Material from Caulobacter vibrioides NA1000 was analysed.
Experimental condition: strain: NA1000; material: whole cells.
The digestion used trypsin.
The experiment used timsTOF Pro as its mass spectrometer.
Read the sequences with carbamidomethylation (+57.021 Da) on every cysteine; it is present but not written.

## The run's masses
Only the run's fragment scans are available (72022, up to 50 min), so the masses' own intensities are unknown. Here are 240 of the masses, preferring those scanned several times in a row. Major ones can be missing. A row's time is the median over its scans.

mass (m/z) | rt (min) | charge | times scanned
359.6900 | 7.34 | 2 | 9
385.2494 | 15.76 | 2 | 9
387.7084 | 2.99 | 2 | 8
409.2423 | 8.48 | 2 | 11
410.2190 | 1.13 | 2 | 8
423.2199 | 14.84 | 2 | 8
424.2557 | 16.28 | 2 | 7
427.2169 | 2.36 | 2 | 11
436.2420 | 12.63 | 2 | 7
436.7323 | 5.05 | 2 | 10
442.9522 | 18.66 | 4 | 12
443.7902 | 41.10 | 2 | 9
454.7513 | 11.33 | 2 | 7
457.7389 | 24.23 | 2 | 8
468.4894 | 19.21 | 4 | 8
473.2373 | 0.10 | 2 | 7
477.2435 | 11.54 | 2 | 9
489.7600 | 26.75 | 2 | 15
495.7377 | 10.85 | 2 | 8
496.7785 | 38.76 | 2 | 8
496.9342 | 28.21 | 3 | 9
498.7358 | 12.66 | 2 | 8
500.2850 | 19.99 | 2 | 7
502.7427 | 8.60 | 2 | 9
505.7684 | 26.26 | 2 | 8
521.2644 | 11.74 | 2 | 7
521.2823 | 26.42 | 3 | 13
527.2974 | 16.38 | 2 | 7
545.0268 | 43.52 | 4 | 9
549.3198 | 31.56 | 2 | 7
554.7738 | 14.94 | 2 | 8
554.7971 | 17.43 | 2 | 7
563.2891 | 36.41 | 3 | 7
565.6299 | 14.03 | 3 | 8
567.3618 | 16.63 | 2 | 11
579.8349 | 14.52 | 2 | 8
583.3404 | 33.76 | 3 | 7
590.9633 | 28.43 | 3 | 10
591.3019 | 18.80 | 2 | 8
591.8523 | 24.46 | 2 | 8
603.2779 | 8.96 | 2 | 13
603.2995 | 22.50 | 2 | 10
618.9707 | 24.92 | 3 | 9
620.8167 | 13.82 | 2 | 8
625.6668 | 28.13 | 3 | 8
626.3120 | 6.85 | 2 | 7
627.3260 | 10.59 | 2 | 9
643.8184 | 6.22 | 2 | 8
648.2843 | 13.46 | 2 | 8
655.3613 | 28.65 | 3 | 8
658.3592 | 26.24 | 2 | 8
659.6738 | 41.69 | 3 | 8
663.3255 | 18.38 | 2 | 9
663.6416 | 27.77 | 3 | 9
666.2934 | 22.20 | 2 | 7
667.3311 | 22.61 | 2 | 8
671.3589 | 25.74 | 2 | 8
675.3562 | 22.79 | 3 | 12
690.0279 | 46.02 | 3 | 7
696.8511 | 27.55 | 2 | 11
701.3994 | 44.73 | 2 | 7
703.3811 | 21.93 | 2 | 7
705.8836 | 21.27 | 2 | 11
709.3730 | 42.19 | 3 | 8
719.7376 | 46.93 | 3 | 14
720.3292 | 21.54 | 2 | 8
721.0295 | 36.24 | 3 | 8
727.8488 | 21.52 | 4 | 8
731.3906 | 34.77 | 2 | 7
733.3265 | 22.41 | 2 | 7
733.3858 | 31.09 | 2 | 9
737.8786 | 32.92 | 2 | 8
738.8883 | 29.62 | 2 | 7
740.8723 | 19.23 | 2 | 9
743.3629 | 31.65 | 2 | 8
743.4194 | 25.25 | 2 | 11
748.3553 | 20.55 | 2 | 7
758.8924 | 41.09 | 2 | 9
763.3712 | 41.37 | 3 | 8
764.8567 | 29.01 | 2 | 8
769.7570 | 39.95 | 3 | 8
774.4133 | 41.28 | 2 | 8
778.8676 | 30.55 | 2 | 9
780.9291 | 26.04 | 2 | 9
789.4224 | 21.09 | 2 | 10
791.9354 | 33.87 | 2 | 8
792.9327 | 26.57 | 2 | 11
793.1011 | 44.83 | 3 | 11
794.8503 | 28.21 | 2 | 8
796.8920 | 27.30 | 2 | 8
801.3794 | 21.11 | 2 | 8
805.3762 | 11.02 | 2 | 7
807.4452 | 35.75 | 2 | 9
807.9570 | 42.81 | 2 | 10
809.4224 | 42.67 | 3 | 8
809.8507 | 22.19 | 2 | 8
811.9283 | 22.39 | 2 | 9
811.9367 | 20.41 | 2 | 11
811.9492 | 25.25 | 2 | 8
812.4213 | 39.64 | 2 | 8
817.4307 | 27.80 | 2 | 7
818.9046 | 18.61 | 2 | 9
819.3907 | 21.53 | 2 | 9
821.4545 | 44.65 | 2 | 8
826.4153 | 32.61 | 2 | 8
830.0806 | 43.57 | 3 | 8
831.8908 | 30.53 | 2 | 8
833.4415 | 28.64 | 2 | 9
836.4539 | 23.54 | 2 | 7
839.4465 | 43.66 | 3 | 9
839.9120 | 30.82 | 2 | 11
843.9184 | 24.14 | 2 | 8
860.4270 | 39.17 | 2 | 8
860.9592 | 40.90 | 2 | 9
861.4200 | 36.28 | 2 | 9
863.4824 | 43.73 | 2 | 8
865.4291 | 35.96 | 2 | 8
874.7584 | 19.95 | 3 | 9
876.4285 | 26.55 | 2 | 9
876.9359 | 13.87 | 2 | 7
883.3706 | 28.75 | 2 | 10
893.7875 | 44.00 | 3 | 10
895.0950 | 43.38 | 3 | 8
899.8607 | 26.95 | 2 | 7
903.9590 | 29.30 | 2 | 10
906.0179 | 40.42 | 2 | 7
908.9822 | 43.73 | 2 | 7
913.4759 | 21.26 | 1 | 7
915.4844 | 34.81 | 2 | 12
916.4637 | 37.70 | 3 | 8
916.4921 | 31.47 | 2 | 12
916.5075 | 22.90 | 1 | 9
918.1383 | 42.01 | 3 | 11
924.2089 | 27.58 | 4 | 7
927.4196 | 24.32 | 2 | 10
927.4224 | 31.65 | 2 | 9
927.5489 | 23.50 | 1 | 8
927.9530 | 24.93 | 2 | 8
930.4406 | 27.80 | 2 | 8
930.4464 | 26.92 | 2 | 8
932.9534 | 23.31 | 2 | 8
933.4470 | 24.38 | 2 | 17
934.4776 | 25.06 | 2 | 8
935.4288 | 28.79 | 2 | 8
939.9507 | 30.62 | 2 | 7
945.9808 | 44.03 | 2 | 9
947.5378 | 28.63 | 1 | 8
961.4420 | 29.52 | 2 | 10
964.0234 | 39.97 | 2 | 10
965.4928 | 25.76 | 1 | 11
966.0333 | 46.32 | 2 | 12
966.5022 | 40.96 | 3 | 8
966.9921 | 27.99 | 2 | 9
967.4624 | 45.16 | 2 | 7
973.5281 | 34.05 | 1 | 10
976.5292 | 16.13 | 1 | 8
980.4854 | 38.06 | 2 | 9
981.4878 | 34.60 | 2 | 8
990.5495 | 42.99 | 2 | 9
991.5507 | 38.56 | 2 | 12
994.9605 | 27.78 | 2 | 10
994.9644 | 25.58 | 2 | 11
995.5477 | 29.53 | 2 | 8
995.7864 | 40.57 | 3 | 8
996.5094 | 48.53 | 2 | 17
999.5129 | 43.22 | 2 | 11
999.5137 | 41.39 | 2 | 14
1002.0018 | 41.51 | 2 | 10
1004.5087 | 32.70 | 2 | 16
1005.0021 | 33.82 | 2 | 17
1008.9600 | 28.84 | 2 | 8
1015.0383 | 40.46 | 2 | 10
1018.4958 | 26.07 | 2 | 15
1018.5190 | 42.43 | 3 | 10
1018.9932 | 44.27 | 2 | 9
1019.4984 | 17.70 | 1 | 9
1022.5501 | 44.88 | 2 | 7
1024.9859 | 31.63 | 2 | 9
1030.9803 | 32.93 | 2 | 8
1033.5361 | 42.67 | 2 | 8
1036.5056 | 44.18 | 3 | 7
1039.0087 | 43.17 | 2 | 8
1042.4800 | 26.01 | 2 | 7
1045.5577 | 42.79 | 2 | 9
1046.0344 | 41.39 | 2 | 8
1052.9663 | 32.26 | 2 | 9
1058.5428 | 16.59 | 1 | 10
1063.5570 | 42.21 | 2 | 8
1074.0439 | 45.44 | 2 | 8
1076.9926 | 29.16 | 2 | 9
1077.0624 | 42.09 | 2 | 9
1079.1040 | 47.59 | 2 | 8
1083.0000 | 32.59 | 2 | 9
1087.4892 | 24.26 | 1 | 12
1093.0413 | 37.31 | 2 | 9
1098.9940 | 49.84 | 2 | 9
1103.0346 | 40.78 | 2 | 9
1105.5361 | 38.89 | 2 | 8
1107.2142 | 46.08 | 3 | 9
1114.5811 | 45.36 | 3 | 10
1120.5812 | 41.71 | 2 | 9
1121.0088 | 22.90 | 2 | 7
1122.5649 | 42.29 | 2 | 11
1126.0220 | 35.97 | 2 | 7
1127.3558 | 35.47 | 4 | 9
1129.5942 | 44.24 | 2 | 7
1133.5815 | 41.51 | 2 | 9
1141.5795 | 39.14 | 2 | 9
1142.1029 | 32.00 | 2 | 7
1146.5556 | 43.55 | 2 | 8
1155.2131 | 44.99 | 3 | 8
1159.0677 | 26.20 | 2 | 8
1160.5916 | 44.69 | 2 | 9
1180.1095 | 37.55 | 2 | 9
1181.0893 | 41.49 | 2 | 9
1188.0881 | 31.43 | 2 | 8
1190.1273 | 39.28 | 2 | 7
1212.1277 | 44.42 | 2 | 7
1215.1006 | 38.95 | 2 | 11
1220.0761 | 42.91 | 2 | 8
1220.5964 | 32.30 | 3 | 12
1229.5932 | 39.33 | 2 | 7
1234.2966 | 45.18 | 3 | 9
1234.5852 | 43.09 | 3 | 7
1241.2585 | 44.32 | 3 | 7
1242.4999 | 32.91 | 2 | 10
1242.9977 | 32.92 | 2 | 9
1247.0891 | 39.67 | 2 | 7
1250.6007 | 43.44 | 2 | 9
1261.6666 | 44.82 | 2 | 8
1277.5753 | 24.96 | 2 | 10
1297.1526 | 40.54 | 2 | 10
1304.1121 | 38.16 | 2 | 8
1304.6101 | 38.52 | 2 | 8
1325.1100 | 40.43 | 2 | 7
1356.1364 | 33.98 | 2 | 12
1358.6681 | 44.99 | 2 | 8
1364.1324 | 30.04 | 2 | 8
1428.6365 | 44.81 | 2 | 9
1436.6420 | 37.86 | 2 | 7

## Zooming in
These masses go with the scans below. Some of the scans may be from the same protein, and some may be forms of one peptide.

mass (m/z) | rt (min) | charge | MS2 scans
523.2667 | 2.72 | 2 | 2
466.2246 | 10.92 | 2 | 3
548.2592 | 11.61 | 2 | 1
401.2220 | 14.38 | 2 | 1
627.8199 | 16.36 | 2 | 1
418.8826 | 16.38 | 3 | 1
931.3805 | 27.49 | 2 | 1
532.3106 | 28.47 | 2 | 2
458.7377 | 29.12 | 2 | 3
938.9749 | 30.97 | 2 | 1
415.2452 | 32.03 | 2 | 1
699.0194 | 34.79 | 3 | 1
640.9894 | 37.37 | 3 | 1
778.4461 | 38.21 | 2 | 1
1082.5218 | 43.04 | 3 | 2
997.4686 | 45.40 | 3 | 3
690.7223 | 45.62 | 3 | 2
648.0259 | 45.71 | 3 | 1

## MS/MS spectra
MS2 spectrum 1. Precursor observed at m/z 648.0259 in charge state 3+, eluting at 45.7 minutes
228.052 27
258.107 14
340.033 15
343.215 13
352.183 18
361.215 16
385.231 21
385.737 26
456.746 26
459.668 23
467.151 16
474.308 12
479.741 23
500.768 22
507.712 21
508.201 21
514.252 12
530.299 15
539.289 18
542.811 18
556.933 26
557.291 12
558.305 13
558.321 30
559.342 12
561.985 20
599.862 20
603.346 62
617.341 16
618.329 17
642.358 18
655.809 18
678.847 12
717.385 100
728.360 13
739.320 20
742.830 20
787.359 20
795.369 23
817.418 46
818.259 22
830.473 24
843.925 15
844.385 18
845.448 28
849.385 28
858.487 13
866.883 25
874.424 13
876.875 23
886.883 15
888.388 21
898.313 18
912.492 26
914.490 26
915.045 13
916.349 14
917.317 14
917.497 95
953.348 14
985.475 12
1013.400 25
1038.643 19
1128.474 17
Peak assignments: 343.215 -> y3-H2O+; 361.215 -> y3+; 456.746 -> b8++; 474.308 -> y4+; 603.346 -> y5+; 642.358 -> prec-NH3+++; 717.385 -> y6+; 830.473 -> y7+; 912.492 -> b8+; 917.497 -> y8+
Match: MPLKDVIDLSINEIVSR [fairly high]
Protein: Protein-export membrane protein SecF (secF, A0A0H3C9F6)

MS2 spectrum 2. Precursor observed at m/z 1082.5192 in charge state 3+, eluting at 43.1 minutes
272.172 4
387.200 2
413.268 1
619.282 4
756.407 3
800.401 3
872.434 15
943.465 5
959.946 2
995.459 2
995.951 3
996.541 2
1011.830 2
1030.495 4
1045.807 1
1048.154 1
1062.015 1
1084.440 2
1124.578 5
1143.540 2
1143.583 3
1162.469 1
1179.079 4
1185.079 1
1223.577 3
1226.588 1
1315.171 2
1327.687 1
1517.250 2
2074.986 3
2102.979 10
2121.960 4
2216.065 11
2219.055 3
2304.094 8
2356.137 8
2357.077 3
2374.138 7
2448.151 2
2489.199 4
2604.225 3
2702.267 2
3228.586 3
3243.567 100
Peak assignments: 272.172 -> y2+; 387.200 -> y3+; 619.282 -> y5+; 800.401 -> b7+; 872.434 -> y8+; 943.465 -> y9+; 959.946 -> b17++; 995.459 -> b18++; 996.541 -> b9+; 1030.495 -> y10+; 1124.578 -> b11+; 1143.540 -> b21-NH3++; 1143.583 -> y11+; 1179.079 -> b22-NH3++; 1223.577 -> y23++; 1327.687 -> y13+; 2074.986 -> a19+; 2102.979 -> b19+; 2121.960 -> y19+; 2216.065 -> b20+; 2356.137 -> b22-H2O+; 2357.077 -> b22-NH3+; 2374.138 -> b22+
Match: VRQDVAMPVGAPMCDYQALISAPGVTMDPR [fairly high]
Protein: GNAT-family holdfast biogenesis protein HfsK (hfsK, A0A0H3CE47)

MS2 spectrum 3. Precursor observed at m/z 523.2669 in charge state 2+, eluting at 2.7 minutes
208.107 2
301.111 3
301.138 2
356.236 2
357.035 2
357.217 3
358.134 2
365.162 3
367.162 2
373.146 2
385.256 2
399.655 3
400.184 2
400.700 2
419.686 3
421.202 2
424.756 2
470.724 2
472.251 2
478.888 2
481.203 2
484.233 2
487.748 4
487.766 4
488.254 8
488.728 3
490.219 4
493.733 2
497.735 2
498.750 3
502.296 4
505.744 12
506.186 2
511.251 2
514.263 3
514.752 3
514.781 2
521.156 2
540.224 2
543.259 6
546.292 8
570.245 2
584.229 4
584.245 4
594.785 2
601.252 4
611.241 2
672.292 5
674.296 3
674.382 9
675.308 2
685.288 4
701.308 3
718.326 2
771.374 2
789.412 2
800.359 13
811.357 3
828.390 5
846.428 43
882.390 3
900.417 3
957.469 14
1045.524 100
Peak assignments: 357.217 -> y3-NH3+; 400.184 -> internal-GDQV; 487.748 -> y9++; 514.263 -> prec-H2O++; 514.752 -> prec-NH3++; 546.292 -> y5+; 672.292 -> b7+; 674.382 -> y6+; 789.412 -> y7+; 800.359 -> b8+; 846.428 -> y8+; 882.390 -> b9-NH3+; 957.469 -> y9-NH3+; 1045.524 -> prec+
Match: AQGDKGDQVK [high]
Protein: GNAT-family holdfast biogenesis protein HfsK (hfsK, A0A0H3CE47)

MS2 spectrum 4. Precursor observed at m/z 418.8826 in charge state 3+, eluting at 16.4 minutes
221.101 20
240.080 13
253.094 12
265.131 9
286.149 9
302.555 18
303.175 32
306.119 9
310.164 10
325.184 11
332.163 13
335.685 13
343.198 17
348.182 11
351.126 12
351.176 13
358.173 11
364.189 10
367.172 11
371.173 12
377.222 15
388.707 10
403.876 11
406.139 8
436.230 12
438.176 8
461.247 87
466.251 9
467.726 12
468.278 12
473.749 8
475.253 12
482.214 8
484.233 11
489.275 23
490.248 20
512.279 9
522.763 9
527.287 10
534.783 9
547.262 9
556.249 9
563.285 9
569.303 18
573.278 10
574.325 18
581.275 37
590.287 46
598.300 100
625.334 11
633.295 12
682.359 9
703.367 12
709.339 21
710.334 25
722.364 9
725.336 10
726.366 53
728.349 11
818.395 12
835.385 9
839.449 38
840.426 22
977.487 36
Peak assignments: 343.198 -> internal-TQL; 436.230 -> internal-LQHG; 461.247 -> y4+; 475.253 -> y8-H2O++; 490.248 -> b8++; 534.783 -> y9++; 581.275 -> y5-NH3+; 598.300 -> y5+; 709.339 -> y6-NH3+; 726.366 -> y6+; 839.449 -> y7+
Match: WTQLQHGQTR [high]
Protein: GNAT-family holdfast biogenesis protein HfsK (hfsK, A0A0H3CE47)

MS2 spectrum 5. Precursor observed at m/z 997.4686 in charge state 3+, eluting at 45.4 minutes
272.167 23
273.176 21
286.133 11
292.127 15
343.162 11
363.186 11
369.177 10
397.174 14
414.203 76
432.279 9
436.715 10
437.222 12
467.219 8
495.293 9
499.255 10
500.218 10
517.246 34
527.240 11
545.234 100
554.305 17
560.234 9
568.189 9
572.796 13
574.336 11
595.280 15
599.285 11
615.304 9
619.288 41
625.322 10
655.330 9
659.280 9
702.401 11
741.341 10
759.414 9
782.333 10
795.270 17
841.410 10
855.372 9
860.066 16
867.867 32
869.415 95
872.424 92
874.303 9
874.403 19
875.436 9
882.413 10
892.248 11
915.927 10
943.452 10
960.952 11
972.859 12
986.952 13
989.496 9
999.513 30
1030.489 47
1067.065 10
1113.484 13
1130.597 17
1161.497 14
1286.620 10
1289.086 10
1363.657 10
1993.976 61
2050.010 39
Against scan 2, this peptide measures about 255.15 Da lighter. The peaks in common include scan 2's y2+, y5+, y8+, y9+ and y10+. Shifted by that mass: that scan's b11+ to 869.415 (b9+ here).
Peak assignments: 272.167 -> y2+; 292.127 -> internal-YQ; 343.162 -> b3+; 397.174 -> b4-NH3+; 414.203 -> b4+; 436.715 -> y8++; 500.218 -> y4-H2O+; 545.234 -> b5+; 619.288 -> y5+; 741.341 -> b7+; 795.270 -> internal-PMCDYQ; 869.415 -> b9+; 872.424 -> y8+; 943.452 -> y9+; 1030.489 -> y10+; 1289.086 -> y24++
Match: QDVAMPVGAPMCDYQALISAPGVTMDPR [fairly high]
Protein: GNAT-family holdfast biogenesis protein HfsK (hfsK, A0A0H3CE47)

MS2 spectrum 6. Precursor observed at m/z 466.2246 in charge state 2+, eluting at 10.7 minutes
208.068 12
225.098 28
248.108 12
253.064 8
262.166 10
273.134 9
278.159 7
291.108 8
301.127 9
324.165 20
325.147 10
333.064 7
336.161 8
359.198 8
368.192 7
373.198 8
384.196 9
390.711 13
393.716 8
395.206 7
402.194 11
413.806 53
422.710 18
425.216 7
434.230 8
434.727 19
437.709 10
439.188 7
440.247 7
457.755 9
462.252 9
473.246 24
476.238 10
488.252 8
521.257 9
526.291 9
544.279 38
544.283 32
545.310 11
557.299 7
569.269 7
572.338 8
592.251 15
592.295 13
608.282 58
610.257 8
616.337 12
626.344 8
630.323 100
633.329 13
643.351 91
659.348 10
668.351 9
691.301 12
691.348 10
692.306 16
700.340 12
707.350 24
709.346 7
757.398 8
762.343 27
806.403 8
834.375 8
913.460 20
Peak assignments: 225.098 -> b2+; 324.165 -> b3+; 390.711 -> y7-CH4SO++; 395.206 -> b4+; 422.710 -> y7++; 473.246 -> y4-CH4SO+; 544.283 -> y5-CH4SO+; 592.295 -> b6-H2O+; 608.282 -> y5+; 643.351 -> y6-CH4SO+; 707.350 -> y6+
Match: SHVANTM(+15.99)R [high]
Protein: Chromosome-partitioning protein ParB (parB, B8GW30)

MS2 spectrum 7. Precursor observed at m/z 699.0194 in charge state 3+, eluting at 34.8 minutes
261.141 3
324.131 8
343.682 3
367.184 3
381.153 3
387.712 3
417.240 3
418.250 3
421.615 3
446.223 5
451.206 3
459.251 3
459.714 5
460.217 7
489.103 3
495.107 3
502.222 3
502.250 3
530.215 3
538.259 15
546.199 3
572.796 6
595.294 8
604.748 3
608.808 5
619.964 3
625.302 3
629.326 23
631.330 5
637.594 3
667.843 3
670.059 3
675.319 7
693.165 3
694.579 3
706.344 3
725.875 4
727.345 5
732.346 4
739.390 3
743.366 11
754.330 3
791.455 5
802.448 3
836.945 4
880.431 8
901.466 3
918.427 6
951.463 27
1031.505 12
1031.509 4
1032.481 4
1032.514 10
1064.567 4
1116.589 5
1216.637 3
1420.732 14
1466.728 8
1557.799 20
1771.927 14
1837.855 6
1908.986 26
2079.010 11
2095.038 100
Peak assignments: 324.131 -> b3+; 417.240 -> y3+; 459.714 -> b8++; 538.259 -> b5+; 572.796 -> b10++; 629.326 -> y5+; 667.843 -> b12-H2O++; 675.319 -> b6+; 732.346 -> b7+; 743.366 -> y6+; 880.431 -> y7+; 918.427 -> b8+; 951.463 -> y8+; 1031.505 -> b9+; 1032.514 -> b9+ isotope; 1420.732 -> y12+; 1466.728 -> b13+; 1557.799 -> y13+; 1771.927 -> y15+; 1908.986 -> y16+; 2095.038 -> prec+
Match: GEHTIHGWLIAHNPDLER [high]
Protein: GNAT-family holdfast biogenesis protein HfsK (hfsK, A0A0H3CE47)

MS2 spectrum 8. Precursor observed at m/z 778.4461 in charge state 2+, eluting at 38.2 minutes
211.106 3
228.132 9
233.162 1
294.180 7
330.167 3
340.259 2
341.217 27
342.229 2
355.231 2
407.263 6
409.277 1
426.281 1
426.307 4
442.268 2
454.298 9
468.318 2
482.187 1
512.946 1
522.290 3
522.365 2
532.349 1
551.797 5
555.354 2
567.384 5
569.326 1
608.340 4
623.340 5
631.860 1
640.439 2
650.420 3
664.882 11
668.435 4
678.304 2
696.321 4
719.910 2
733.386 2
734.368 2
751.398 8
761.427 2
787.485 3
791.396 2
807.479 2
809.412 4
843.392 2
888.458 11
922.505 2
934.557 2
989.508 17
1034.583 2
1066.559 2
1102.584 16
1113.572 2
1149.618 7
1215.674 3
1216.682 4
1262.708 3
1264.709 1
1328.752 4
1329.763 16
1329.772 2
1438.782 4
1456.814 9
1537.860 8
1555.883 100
Peak assignments: 211.106 -> b2-NH3+; 228.132 -> b2+; 294.180 -> y2+; 330.167 -> internal-TDL; 340.259 -> internal-LLL; 341.217 -> b3+; 355.231 -> internal-QLL; 407.263 -> y3+; 426.307 -> a4+; 454.298 -> b4+; 468.318 -> internal-QLLL; 522.290 -> y4+; 551.797 -> y9++; 567.384 -> b5+; 608.340 -> y10++; 623.340 -> y5+; 631.860 -> b11++; 640.439 -> a6+; 650.420 -> b6-H2O+; 664.882 -> y11++; 668.435 -> b6+; 719.910 -> y12-H2O++; 733.386 -> y6-H2O+; 734.368 -> y6-NH3+; 751.398 -> y6+; 787.485 -> b7-H2O+; 888.458 -> y7+; 989.508 -> y8+; 1034.583 -> b9+; 1102.584 -> y9+; 1149.618 -> b10+; 1215.674 -> y10+; 1262.708 -> b11+; 1328.752 -> y11+; 1438.782 -> y12-H2O+; 1456.814 -> y12+; 1555.883 -> prec+
Match: VQLLLTHQTDLFK [high]
Protein: GNAT-family holdfast biogenesis protein HfsK (hfsK, A0A0H3CE47)

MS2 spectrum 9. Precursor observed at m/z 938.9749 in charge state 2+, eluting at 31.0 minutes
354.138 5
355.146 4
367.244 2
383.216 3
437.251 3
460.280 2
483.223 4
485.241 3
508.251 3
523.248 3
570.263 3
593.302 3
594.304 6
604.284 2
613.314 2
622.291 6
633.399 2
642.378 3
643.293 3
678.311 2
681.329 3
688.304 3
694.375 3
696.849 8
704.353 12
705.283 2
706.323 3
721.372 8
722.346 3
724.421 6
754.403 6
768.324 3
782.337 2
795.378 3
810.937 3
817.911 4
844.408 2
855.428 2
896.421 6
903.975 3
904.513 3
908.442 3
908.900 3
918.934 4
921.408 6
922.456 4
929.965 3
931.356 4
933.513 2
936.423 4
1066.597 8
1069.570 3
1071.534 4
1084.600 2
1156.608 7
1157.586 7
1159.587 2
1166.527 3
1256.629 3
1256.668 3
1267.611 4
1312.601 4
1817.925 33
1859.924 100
Peak assignments: 354.138 -> b4-H2O+; 383.216 -> y3+; 485.241 -> b5+; 594.304 -> a6+; 604.284 -> b6-H2O+; 613.314 -> y5+; 622.291 -> b6+; 696.849 -> y12++; 721.372 -> b7+; 855.428 -> y7+; 929.965 -> prec-H2O++; 1069.570 -> y9+; 1156.608 -> y10+
Match: QGADLHVSTINQMVAHR [fairly high]
Protein: Aminotransferase class I family protein (CCNA_02244, A0A0H3C9C3)

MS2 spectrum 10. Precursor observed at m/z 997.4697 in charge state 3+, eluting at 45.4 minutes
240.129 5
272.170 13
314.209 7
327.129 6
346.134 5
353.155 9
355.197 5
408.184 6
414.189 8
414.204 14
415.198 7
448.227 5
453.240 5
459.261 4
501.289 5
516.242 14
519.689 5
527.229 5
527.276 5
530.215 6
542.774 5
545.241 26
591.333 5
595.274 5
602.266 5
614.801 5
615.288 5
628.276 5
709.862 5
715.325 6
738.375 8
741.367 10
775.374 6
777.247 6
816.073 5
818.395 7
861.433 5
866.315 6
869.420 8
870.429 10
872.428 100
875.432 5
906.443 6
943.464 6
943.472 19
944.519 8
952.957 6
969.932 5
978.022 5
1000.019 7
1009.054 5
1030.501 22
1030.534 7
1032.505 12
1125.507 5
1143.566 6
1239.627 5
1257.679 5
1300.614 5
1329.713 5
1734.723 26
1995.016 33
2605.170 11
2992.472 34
The same precursor as scan 5 and at about the same time. Recurring here: scan 5's b4+, b5+, b9+, y2+, y8+, y9+ and y10+.
Peak assignments: 272.170 -> y2+; 314.209 -> internal-LIS; 355.197 -> internal-PGVT; 414.204 -> b4+; 527.229 -> b5-H2O+; 545.241 -> b5+; 602.266 -> y5-NH3+; 741.367 -> b7+; 775.374 -> y7+; 869.420 -> b9+; 872.428 -> y8+; 943.464 -> y9+; 1030.501 -> y10+; 1125.507 -> y21++; 1143.566 -> y11+; 1239.627 -> y12-NH3+; 1734.723 -> b16+
Match: QDVAMPVGAPMCDYQALISAPGVTMDPR [fairly high]
Protein: GNAT-family holdfast biogenesis protein HfsK (hfsK, A0A0H3CE47)

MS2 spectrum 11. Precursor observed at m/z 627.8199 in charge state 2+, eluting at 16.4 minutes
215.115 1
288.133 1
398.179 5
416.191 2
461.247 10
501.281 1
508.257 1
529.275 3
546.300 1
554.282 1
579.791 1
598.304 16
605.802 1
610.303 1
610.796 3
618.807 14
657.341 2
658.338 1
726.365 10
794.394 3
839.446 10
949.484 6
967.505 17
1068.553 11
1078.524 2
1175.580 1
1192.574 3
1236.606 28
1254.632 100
The same neutral mass as scan 4, at another charge and at about the same time. Shared peaks include that scan's y4+, y5+, y6+ and y7+.
Peak assignments: 288.133 -> b2+; 398.179 -> b3-H2O+; 416.191 -> b3+; 461.247 -> y4+; 501.281 -> a4+; 529.275 -> b4+; 598.304 -> y5+; 618.807 -> prec-H2O++; 657.341 -> b5+; 658.338 -> b5+ isotope; 726.365 -> y6+; 794.394 -> b6+; 839.446 -> y7+; 967.505 -> y8+; 1068.553 -> y9+; 1254.632 -> prec+
Match: WTQLQHGQTR [high]
Protein: GNAT-family holdfast biogenesis protein HfsK (hfsK, A0A0H3CE47)

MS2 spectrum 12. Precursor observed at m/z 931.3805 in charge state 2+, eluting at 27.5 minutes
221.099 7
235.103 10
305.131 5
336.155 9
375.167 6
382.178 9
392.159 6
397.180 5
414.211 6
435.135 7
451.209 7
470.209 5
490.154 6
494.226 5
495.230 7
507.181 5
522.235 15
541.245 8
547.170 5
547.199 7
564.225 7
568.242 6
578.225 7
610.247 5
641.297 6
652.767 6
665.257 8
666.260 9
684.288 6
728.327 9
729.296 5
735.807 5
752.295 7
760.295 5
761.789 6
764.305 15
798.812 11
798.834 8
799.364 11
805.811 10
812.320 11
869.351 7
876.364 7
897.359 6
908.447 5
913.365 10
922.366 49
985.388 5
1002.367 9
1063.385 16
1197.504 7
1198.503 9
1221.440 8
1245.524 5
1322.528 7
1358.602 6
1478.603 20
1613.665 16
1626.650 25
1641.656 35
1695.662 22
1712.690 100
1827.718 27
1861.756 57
Peak assignments: none
Match: no reliable match

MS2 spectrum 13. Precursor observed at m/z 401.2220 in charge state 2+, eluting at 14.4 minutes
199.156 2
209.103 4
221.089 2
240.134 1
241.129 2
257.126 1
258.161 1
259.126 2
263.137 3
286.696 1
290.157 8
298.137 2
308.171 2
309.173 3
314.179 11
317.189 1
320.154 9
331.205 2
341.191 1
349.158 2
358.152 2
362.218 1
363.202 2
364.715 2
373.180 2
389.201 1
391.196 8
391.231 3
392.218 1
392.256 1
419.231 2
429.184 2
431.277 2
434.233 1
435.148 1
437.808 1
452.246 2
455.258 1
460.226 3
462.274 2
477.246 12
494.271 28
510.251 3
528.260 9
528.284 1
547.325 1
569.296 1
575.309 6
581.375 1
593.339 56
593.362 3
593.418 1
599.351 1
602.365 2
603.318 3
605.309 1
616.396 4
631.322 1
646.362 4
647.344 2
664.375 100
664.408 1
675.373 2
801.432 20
Peak assignments: 209.103 -> b2+; 221.089 -> internal-YG; 263.137 -> internal-VY; 290.157 -> b3-H2O+; 308.171 -> b3+; 314.179 -> y3-NH3+; 331.205 -> y3+; 391.196 -> internal-AVYG; 392.218 -> prec-H2O++; 419.231 -> internal-VYGV; 477.246 -> y4-NH3+; 494.271 -> y4+; 510.251 -> b5-H2O+; 528.260 -> b5+; 593.339 -> y5+; 647.344 -> y6-NH3+; 664.375 -> y6+; 801.432 -> prec+
Match: HAVYGVR [high]
Protein: GNAT-family holdfast biogenesis protein HfsK (hfsK, A0A0H3CE47)

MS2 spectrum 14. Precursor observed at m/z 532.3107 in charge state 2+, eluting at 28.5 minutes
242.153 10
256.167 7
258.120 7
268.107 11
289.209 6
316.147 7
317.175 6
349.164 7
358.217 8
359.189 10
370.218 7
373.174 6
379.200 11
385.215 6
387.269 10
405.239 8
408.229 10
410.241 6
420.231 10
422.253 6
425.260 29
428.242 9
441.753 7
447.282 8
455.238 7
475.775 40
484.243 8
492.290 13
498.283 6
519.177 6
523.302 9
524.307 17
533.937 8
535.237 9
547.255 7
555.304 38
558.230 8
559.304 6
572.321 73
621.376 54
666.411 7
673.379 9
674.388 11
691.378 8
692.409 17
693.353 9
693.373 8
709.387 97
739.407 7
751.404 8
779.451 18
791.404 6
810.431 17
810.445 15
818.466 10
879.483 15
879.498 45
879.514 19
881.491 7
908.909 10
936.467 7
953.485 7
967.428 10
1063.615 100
Peak assignments: 256.167 -> b3+; 408.229 -> y3-NH3+; 425.260 -> y3+; 455.238 -> internal-AVHF; 475.775 -> y8++; 492.290 -> b5+; 523.302 -> prec-H2O++; 555.304 -> y4-NH3+; 572.321 -> y4+; 709.387 -> y5+; 879.498 -> y7+; 1063.615 -> prec+
Match: LAAVHFHLR [high]
Protein: GNAT-family holdfast biogenesis protein HfsK (hfsK, A0A0H3CE47)

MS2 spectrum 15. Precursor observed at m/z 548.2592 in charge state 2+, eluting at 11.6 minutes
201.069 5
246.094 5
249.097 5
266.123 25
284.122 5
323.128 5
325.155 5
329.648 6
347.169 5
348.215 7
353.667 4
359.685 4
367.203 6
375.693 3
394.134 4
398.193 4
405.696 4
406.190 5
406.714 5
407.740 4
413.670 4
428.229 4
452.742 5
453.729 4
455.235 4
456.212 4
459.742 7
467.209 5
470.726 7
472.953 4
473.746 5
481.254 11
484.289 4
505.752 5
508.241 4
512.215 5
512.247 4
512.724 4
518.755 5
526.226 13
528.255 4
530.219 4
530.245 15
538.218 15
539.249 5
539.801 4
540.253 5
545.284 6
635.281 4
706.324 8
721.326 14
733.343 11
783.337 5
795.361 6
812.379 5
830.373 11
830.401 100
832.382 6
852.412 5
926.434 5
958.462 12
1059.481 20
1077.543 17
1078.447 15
Peak assignments: 249.097 -> b2-NH3+; 266.123 -> b2+; 470.726 -> y8-H2O++; 530.219 -> y4-NH3+; 539.249 -> prec-H2O++; 733.343 -> y6+; 812.379 -> y7-H2O+; 830.401 -> y7+; 958.462 -> y8+
Match: HQPSVDQER [fairly high]
Protein: RNA polymerase sigma factor, SigJ family (CCNA_03375, A0A0H3CBF5)

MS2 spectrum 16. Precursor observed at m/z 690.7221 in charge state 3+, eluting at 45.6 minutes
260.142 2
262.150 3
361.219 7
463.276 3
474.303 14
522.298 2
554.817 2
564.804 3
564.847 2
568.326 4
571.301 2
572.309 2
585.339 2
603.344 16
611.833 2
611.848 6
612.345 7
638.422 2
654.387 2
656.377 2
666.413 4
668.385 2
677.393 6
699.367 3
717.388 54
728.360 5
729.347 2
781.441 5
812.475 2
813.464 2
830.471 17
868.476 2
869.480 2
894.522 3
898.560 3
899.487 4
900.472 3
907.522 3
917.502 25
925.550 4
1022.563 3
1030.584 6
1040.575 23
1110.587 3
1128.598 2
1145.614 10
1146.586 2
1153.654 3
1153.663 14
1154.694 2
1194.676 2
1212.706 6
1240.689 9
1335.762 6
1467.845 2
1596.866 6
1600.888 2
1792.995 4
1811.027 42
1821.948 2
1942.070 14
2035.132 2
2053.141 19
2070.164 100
Relative to scan 1, this peptide measures about 128.09 Da heavier. Shared peaks include that scan's y3+, y4+, y5+, y6+, y7+ and y8+. Shifted by that mass: scan 1's b8+ to 1040.575 (b9+ here).
Peak assignments: 260.142 -> b2+; 262.150 -> y2+; 361.219 -> y3+; 463.276 -> b8++; 474.303 -> y4+; 564.804 -> y10-NH3++; 568.326 -> b10-H2O++; 585.339 -> y5-H2O+; 603.344 -> y5+; 611.848 -> b11-H2O++; 612.345 -> b11-NH3++; 666.413 -> internal-PLKDVI; 668.385 -> b12-H2O++; 677.393 -> b12++; 717.388 -> y6+; 812.475 -> b7+; 830.471 -> y7+; 899.487 -> y8-H2O+; 900.472 -> y8-NH3+; 917.502 -> y8+; 925.550 -> b8+; 1022.563 -> b9-H2O+; 1030.584 -> y9+; 1040.575 -> b9+; 1128.598 -> y10-NH3+; 1145.614 -> y10+; 1153.663 -> b10+; 1212.706 -> a11+; 1240.689 -> b11+; 1335.762 -> b12-H2O+; 1596.866 -> b14+; 1600.888 -> y14+; 1792.995 -> y16-H2O+; 1811.027 -> y16+; 1942.070 -> y17+; 2070.164 -> prec+
Match: KMPLKDVIDLSINEIVSR [high]
Protein: Protein-export membrane protein SecF (secF, A0A0H3C9F6)

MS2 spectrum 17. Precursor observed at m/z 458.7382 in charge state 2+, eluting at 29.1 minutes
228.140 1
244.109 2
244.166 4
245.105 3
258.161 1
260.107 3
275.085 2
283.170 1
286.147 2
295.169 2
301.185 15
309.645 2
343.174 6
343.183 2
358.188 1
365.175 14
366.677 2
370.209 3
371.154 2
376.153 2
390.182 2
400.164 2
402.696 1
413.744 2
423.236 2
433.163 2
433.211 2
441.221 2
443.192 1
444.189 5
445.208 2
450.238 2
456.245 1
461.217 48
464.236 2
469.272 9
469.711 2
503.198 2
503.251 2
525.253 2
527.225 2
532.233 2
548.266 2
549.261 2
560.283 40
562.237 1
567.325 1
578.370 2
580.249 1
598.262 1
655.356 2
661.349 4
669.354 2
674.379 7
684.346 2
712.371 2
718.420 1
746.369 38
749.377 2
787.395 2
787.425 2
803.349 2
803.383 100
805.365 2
Peak assignments: 244.109 -> internal-GW; 244.166 -> y2+; 260.107 -> internal-VC; 301.185 -> y3+; 343.174 -> internal-GWV; 365.175 -> y6-NH3++; 444.189 -> y4-NH3+; 461.217 -> y4+; 560.283 -> y5+; 746.369 -> y6+; 803.383 -> y7+
Match: IGWVCGPK [high]
Protein: Aminotransferase class I family protein (CCNA_02244, A0A0H3C9C3)

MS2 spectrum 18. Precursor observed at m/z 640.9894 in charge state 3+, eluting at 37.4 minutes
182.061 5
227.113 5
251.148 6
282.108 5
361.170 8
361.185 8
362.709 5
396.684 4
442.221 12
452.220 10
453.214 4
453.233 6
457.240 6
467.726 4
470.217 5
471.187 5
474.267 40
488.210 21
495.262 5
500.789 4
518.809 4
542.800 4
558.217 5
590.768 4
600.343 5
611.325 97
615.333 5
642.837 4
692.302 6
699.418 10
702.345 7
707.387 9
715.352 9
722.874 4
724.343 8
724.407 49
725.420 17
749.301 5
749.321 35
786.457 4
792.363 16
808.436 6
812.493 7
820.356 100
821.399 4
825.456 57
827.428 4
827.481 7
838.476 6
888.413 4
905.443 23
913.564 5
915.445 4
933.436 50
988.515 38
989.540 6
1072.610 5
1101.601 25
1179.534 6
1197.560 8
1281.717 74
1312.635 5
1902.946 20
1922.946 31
Peak assignments: 251.148 -> internal-LH; 361.185 -> y3+; 362.709 -> y6++; 457.240 -> y4-NH3+; 471.187 -> b4-NH3+; 474.267 -> y4+; 488.210 -> b4+; 542.800 -> y9-NH3++; 590.768 -> b11-NH3++; 611.325 -> y5+; 615.333 -> y11++; 692.302 -> b6+; 707.387 -> y6-NH3+; 715.352 -> b13-H2O++; 724.343 -> b13++; 724.407 -> y6+; 749.321 -> b7+; 792.363 -> a8+; 808.436 -> y7-NH3+; 820.356 -> b8+; 825.456 -> y7+; 905.443 -> a9+; 915.445 -> b9-H2O+; 933.436 -> b9+; 988.515 -> y8+; 1101.601 -> y9+; 1179.534 -> b11-H2O+; 1197.560 -> b11+
Match: RDTDFGGALYTLHLGER [high]
Protein: GNAT-family holdfast biogenesis protein HfsK (hfsK, A0A0H3CE47)

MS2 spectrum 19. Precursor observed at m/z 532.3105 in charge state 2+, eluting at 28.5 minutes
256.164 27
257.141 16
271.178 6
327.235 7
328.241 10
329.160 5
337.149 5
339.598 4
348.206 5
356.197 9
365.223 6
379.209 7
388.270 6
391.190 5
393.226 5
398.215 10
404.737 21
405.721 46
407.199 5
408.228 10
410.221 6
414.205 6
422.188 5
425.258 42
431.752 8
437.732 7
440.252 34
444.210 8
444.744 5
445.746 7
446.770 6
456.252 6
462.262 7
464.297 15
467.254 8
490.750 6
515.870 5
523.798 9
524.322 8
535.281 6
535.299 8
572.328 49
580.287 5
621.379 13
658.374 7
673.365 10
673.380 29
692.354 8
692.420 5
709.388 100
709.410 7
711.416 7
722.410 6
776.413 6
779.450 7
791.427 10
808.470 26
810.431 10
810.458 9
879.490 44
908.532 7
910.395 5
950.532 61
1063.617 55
Same precursor as scan 14 and at about the same time. The peaks in common include that scan's b3+, y3+, y4+, y5+ and y7+.
Peak assignments: 256.164 -> b3+; 271.178 -> y2-NH3+; 379.209 -> internal-AAVH; 398.215 -> internal-FHL; 404.737 -> y6++; 408.228 -> y3-NH3+; 425.258 -> y3+; 440.252 -> y7++; 467.254 -> y8-NH3++; 523.798 -> prec-NH3++; 572.328 -> y4+; 692.354 -> y5-NH3+; 709.388 -> y5+; 776.413 -> b7+; 791.427 -> y6-NH3+; 808.470 -> y6+; 879.490 -> y7+; 950.532 -> y8+; 1063.617 -> prec+
Match: LAAVHFHLR [high]
Protein: GNAT-family holdfast biogenesis protein HfsK (hfsK, A0A0H3CE47)

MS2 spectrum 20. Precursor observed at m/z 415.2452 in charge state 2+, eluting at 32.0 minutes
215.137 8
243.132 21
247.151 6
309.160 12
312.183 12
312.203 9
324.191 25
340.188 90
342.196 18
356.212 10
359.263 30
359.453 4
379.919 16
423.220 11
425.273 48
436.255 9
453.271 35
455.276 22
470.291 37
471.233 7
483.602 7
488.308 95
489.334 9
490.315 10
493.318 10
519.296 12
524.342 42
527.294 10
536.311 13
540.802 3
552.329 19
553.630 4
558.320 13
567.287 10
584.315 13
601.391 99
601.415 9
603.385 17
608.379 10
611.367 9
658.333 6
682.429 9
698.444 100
Peak assignments: 340.188 -> internal-PIE; 359.263 -> y3+; 453.271 -> internal-PIEI; 470.291 -> y4-H2O+; 471.233 -> b4+; 488.308 -> y4+; 584.315 -> b5+; 601.391 -> y5+; 698.444 -> y6+
Match: MPIEIVK [high]
Protein: GNAT-family holdfast biogenesis protein HfsK (hfsK, A0A0H3CE47)

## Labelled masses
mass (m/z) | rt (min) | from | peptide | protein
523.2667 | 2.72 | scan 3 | AQGDKGDQVK | hfsK
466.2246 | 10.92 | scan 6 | SHVANTM(+15.99)R | parB
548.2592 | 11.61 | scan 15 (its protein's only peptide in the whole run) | HQPSVDQER | RNA polymerase sigma factor, SigJ family (A0A0H3CBF5) (rests on one peptide)
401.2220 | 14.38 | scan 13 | HAVYGVR | hfsK
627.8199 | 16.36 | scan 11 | WTQLQHGQTR | hfsK
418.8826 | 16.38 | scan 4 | WTQLQHGQTR | hfsK
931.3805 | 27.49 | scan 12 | unknown | -
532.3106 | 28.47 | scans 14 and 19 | LAAVHFHLR | hfsK
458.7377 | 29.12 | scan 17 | IGWVCGPK | Aminotransferase class I family protein (A0A0H3C9C3)
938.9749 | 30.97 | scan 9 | QGADLHVSTINQMVAHR | Aminotransferase class I family protein (A0A0H3C9C3)
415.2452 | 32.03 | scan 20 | MPIEIVK | hfsK
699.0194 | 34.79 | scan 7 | GEHTIHGWLIAHNPDLER | hfsK
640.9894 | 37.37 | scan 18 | RDTDFGGALYTLHLGER | hfsK
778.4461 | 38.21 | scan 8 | VQLLLTHQTDLFK | hfsK
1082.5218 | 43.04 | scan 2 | VRQDVAMPVGAPMCDYQALISAPGVTMDPR | hfsK
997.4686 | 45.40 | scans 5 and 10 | QDVAMPVGAPMCDYQALISAPGVTMDPR | hfsK
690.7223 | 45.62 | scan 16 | KMPLKDVIDLSINEIVSR | secF
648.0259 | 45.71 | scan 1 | MPLKDVIDLSINEIVSR | secF

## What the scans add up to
- Scans 1 and 16: 2 peptides of Protein-export membrane protein SecF (secF, A0A0H3C9F6). These scans cover residues 232-249 of its 321 residues.
- Scans 2, 3, 4, 5, 7, 8, 10, 11, 13, 14, 18, 19 and 20: 10 peptides of GNAT-family holdfast biogenesis protein HfsK (hfsK, A0A0H3CE47). These scans cover residues 1-7, 19-28, 45-54, 73-102, 197-209, 224-267 and 326-332 of its 361 residues.
- Scans 9 and 17: 2 peptides of Aminotransferase class I family protein (CCNA_02244, A0A0H3C9C3). These scans cover residues 274-281 and 292-308 of its 425 residues.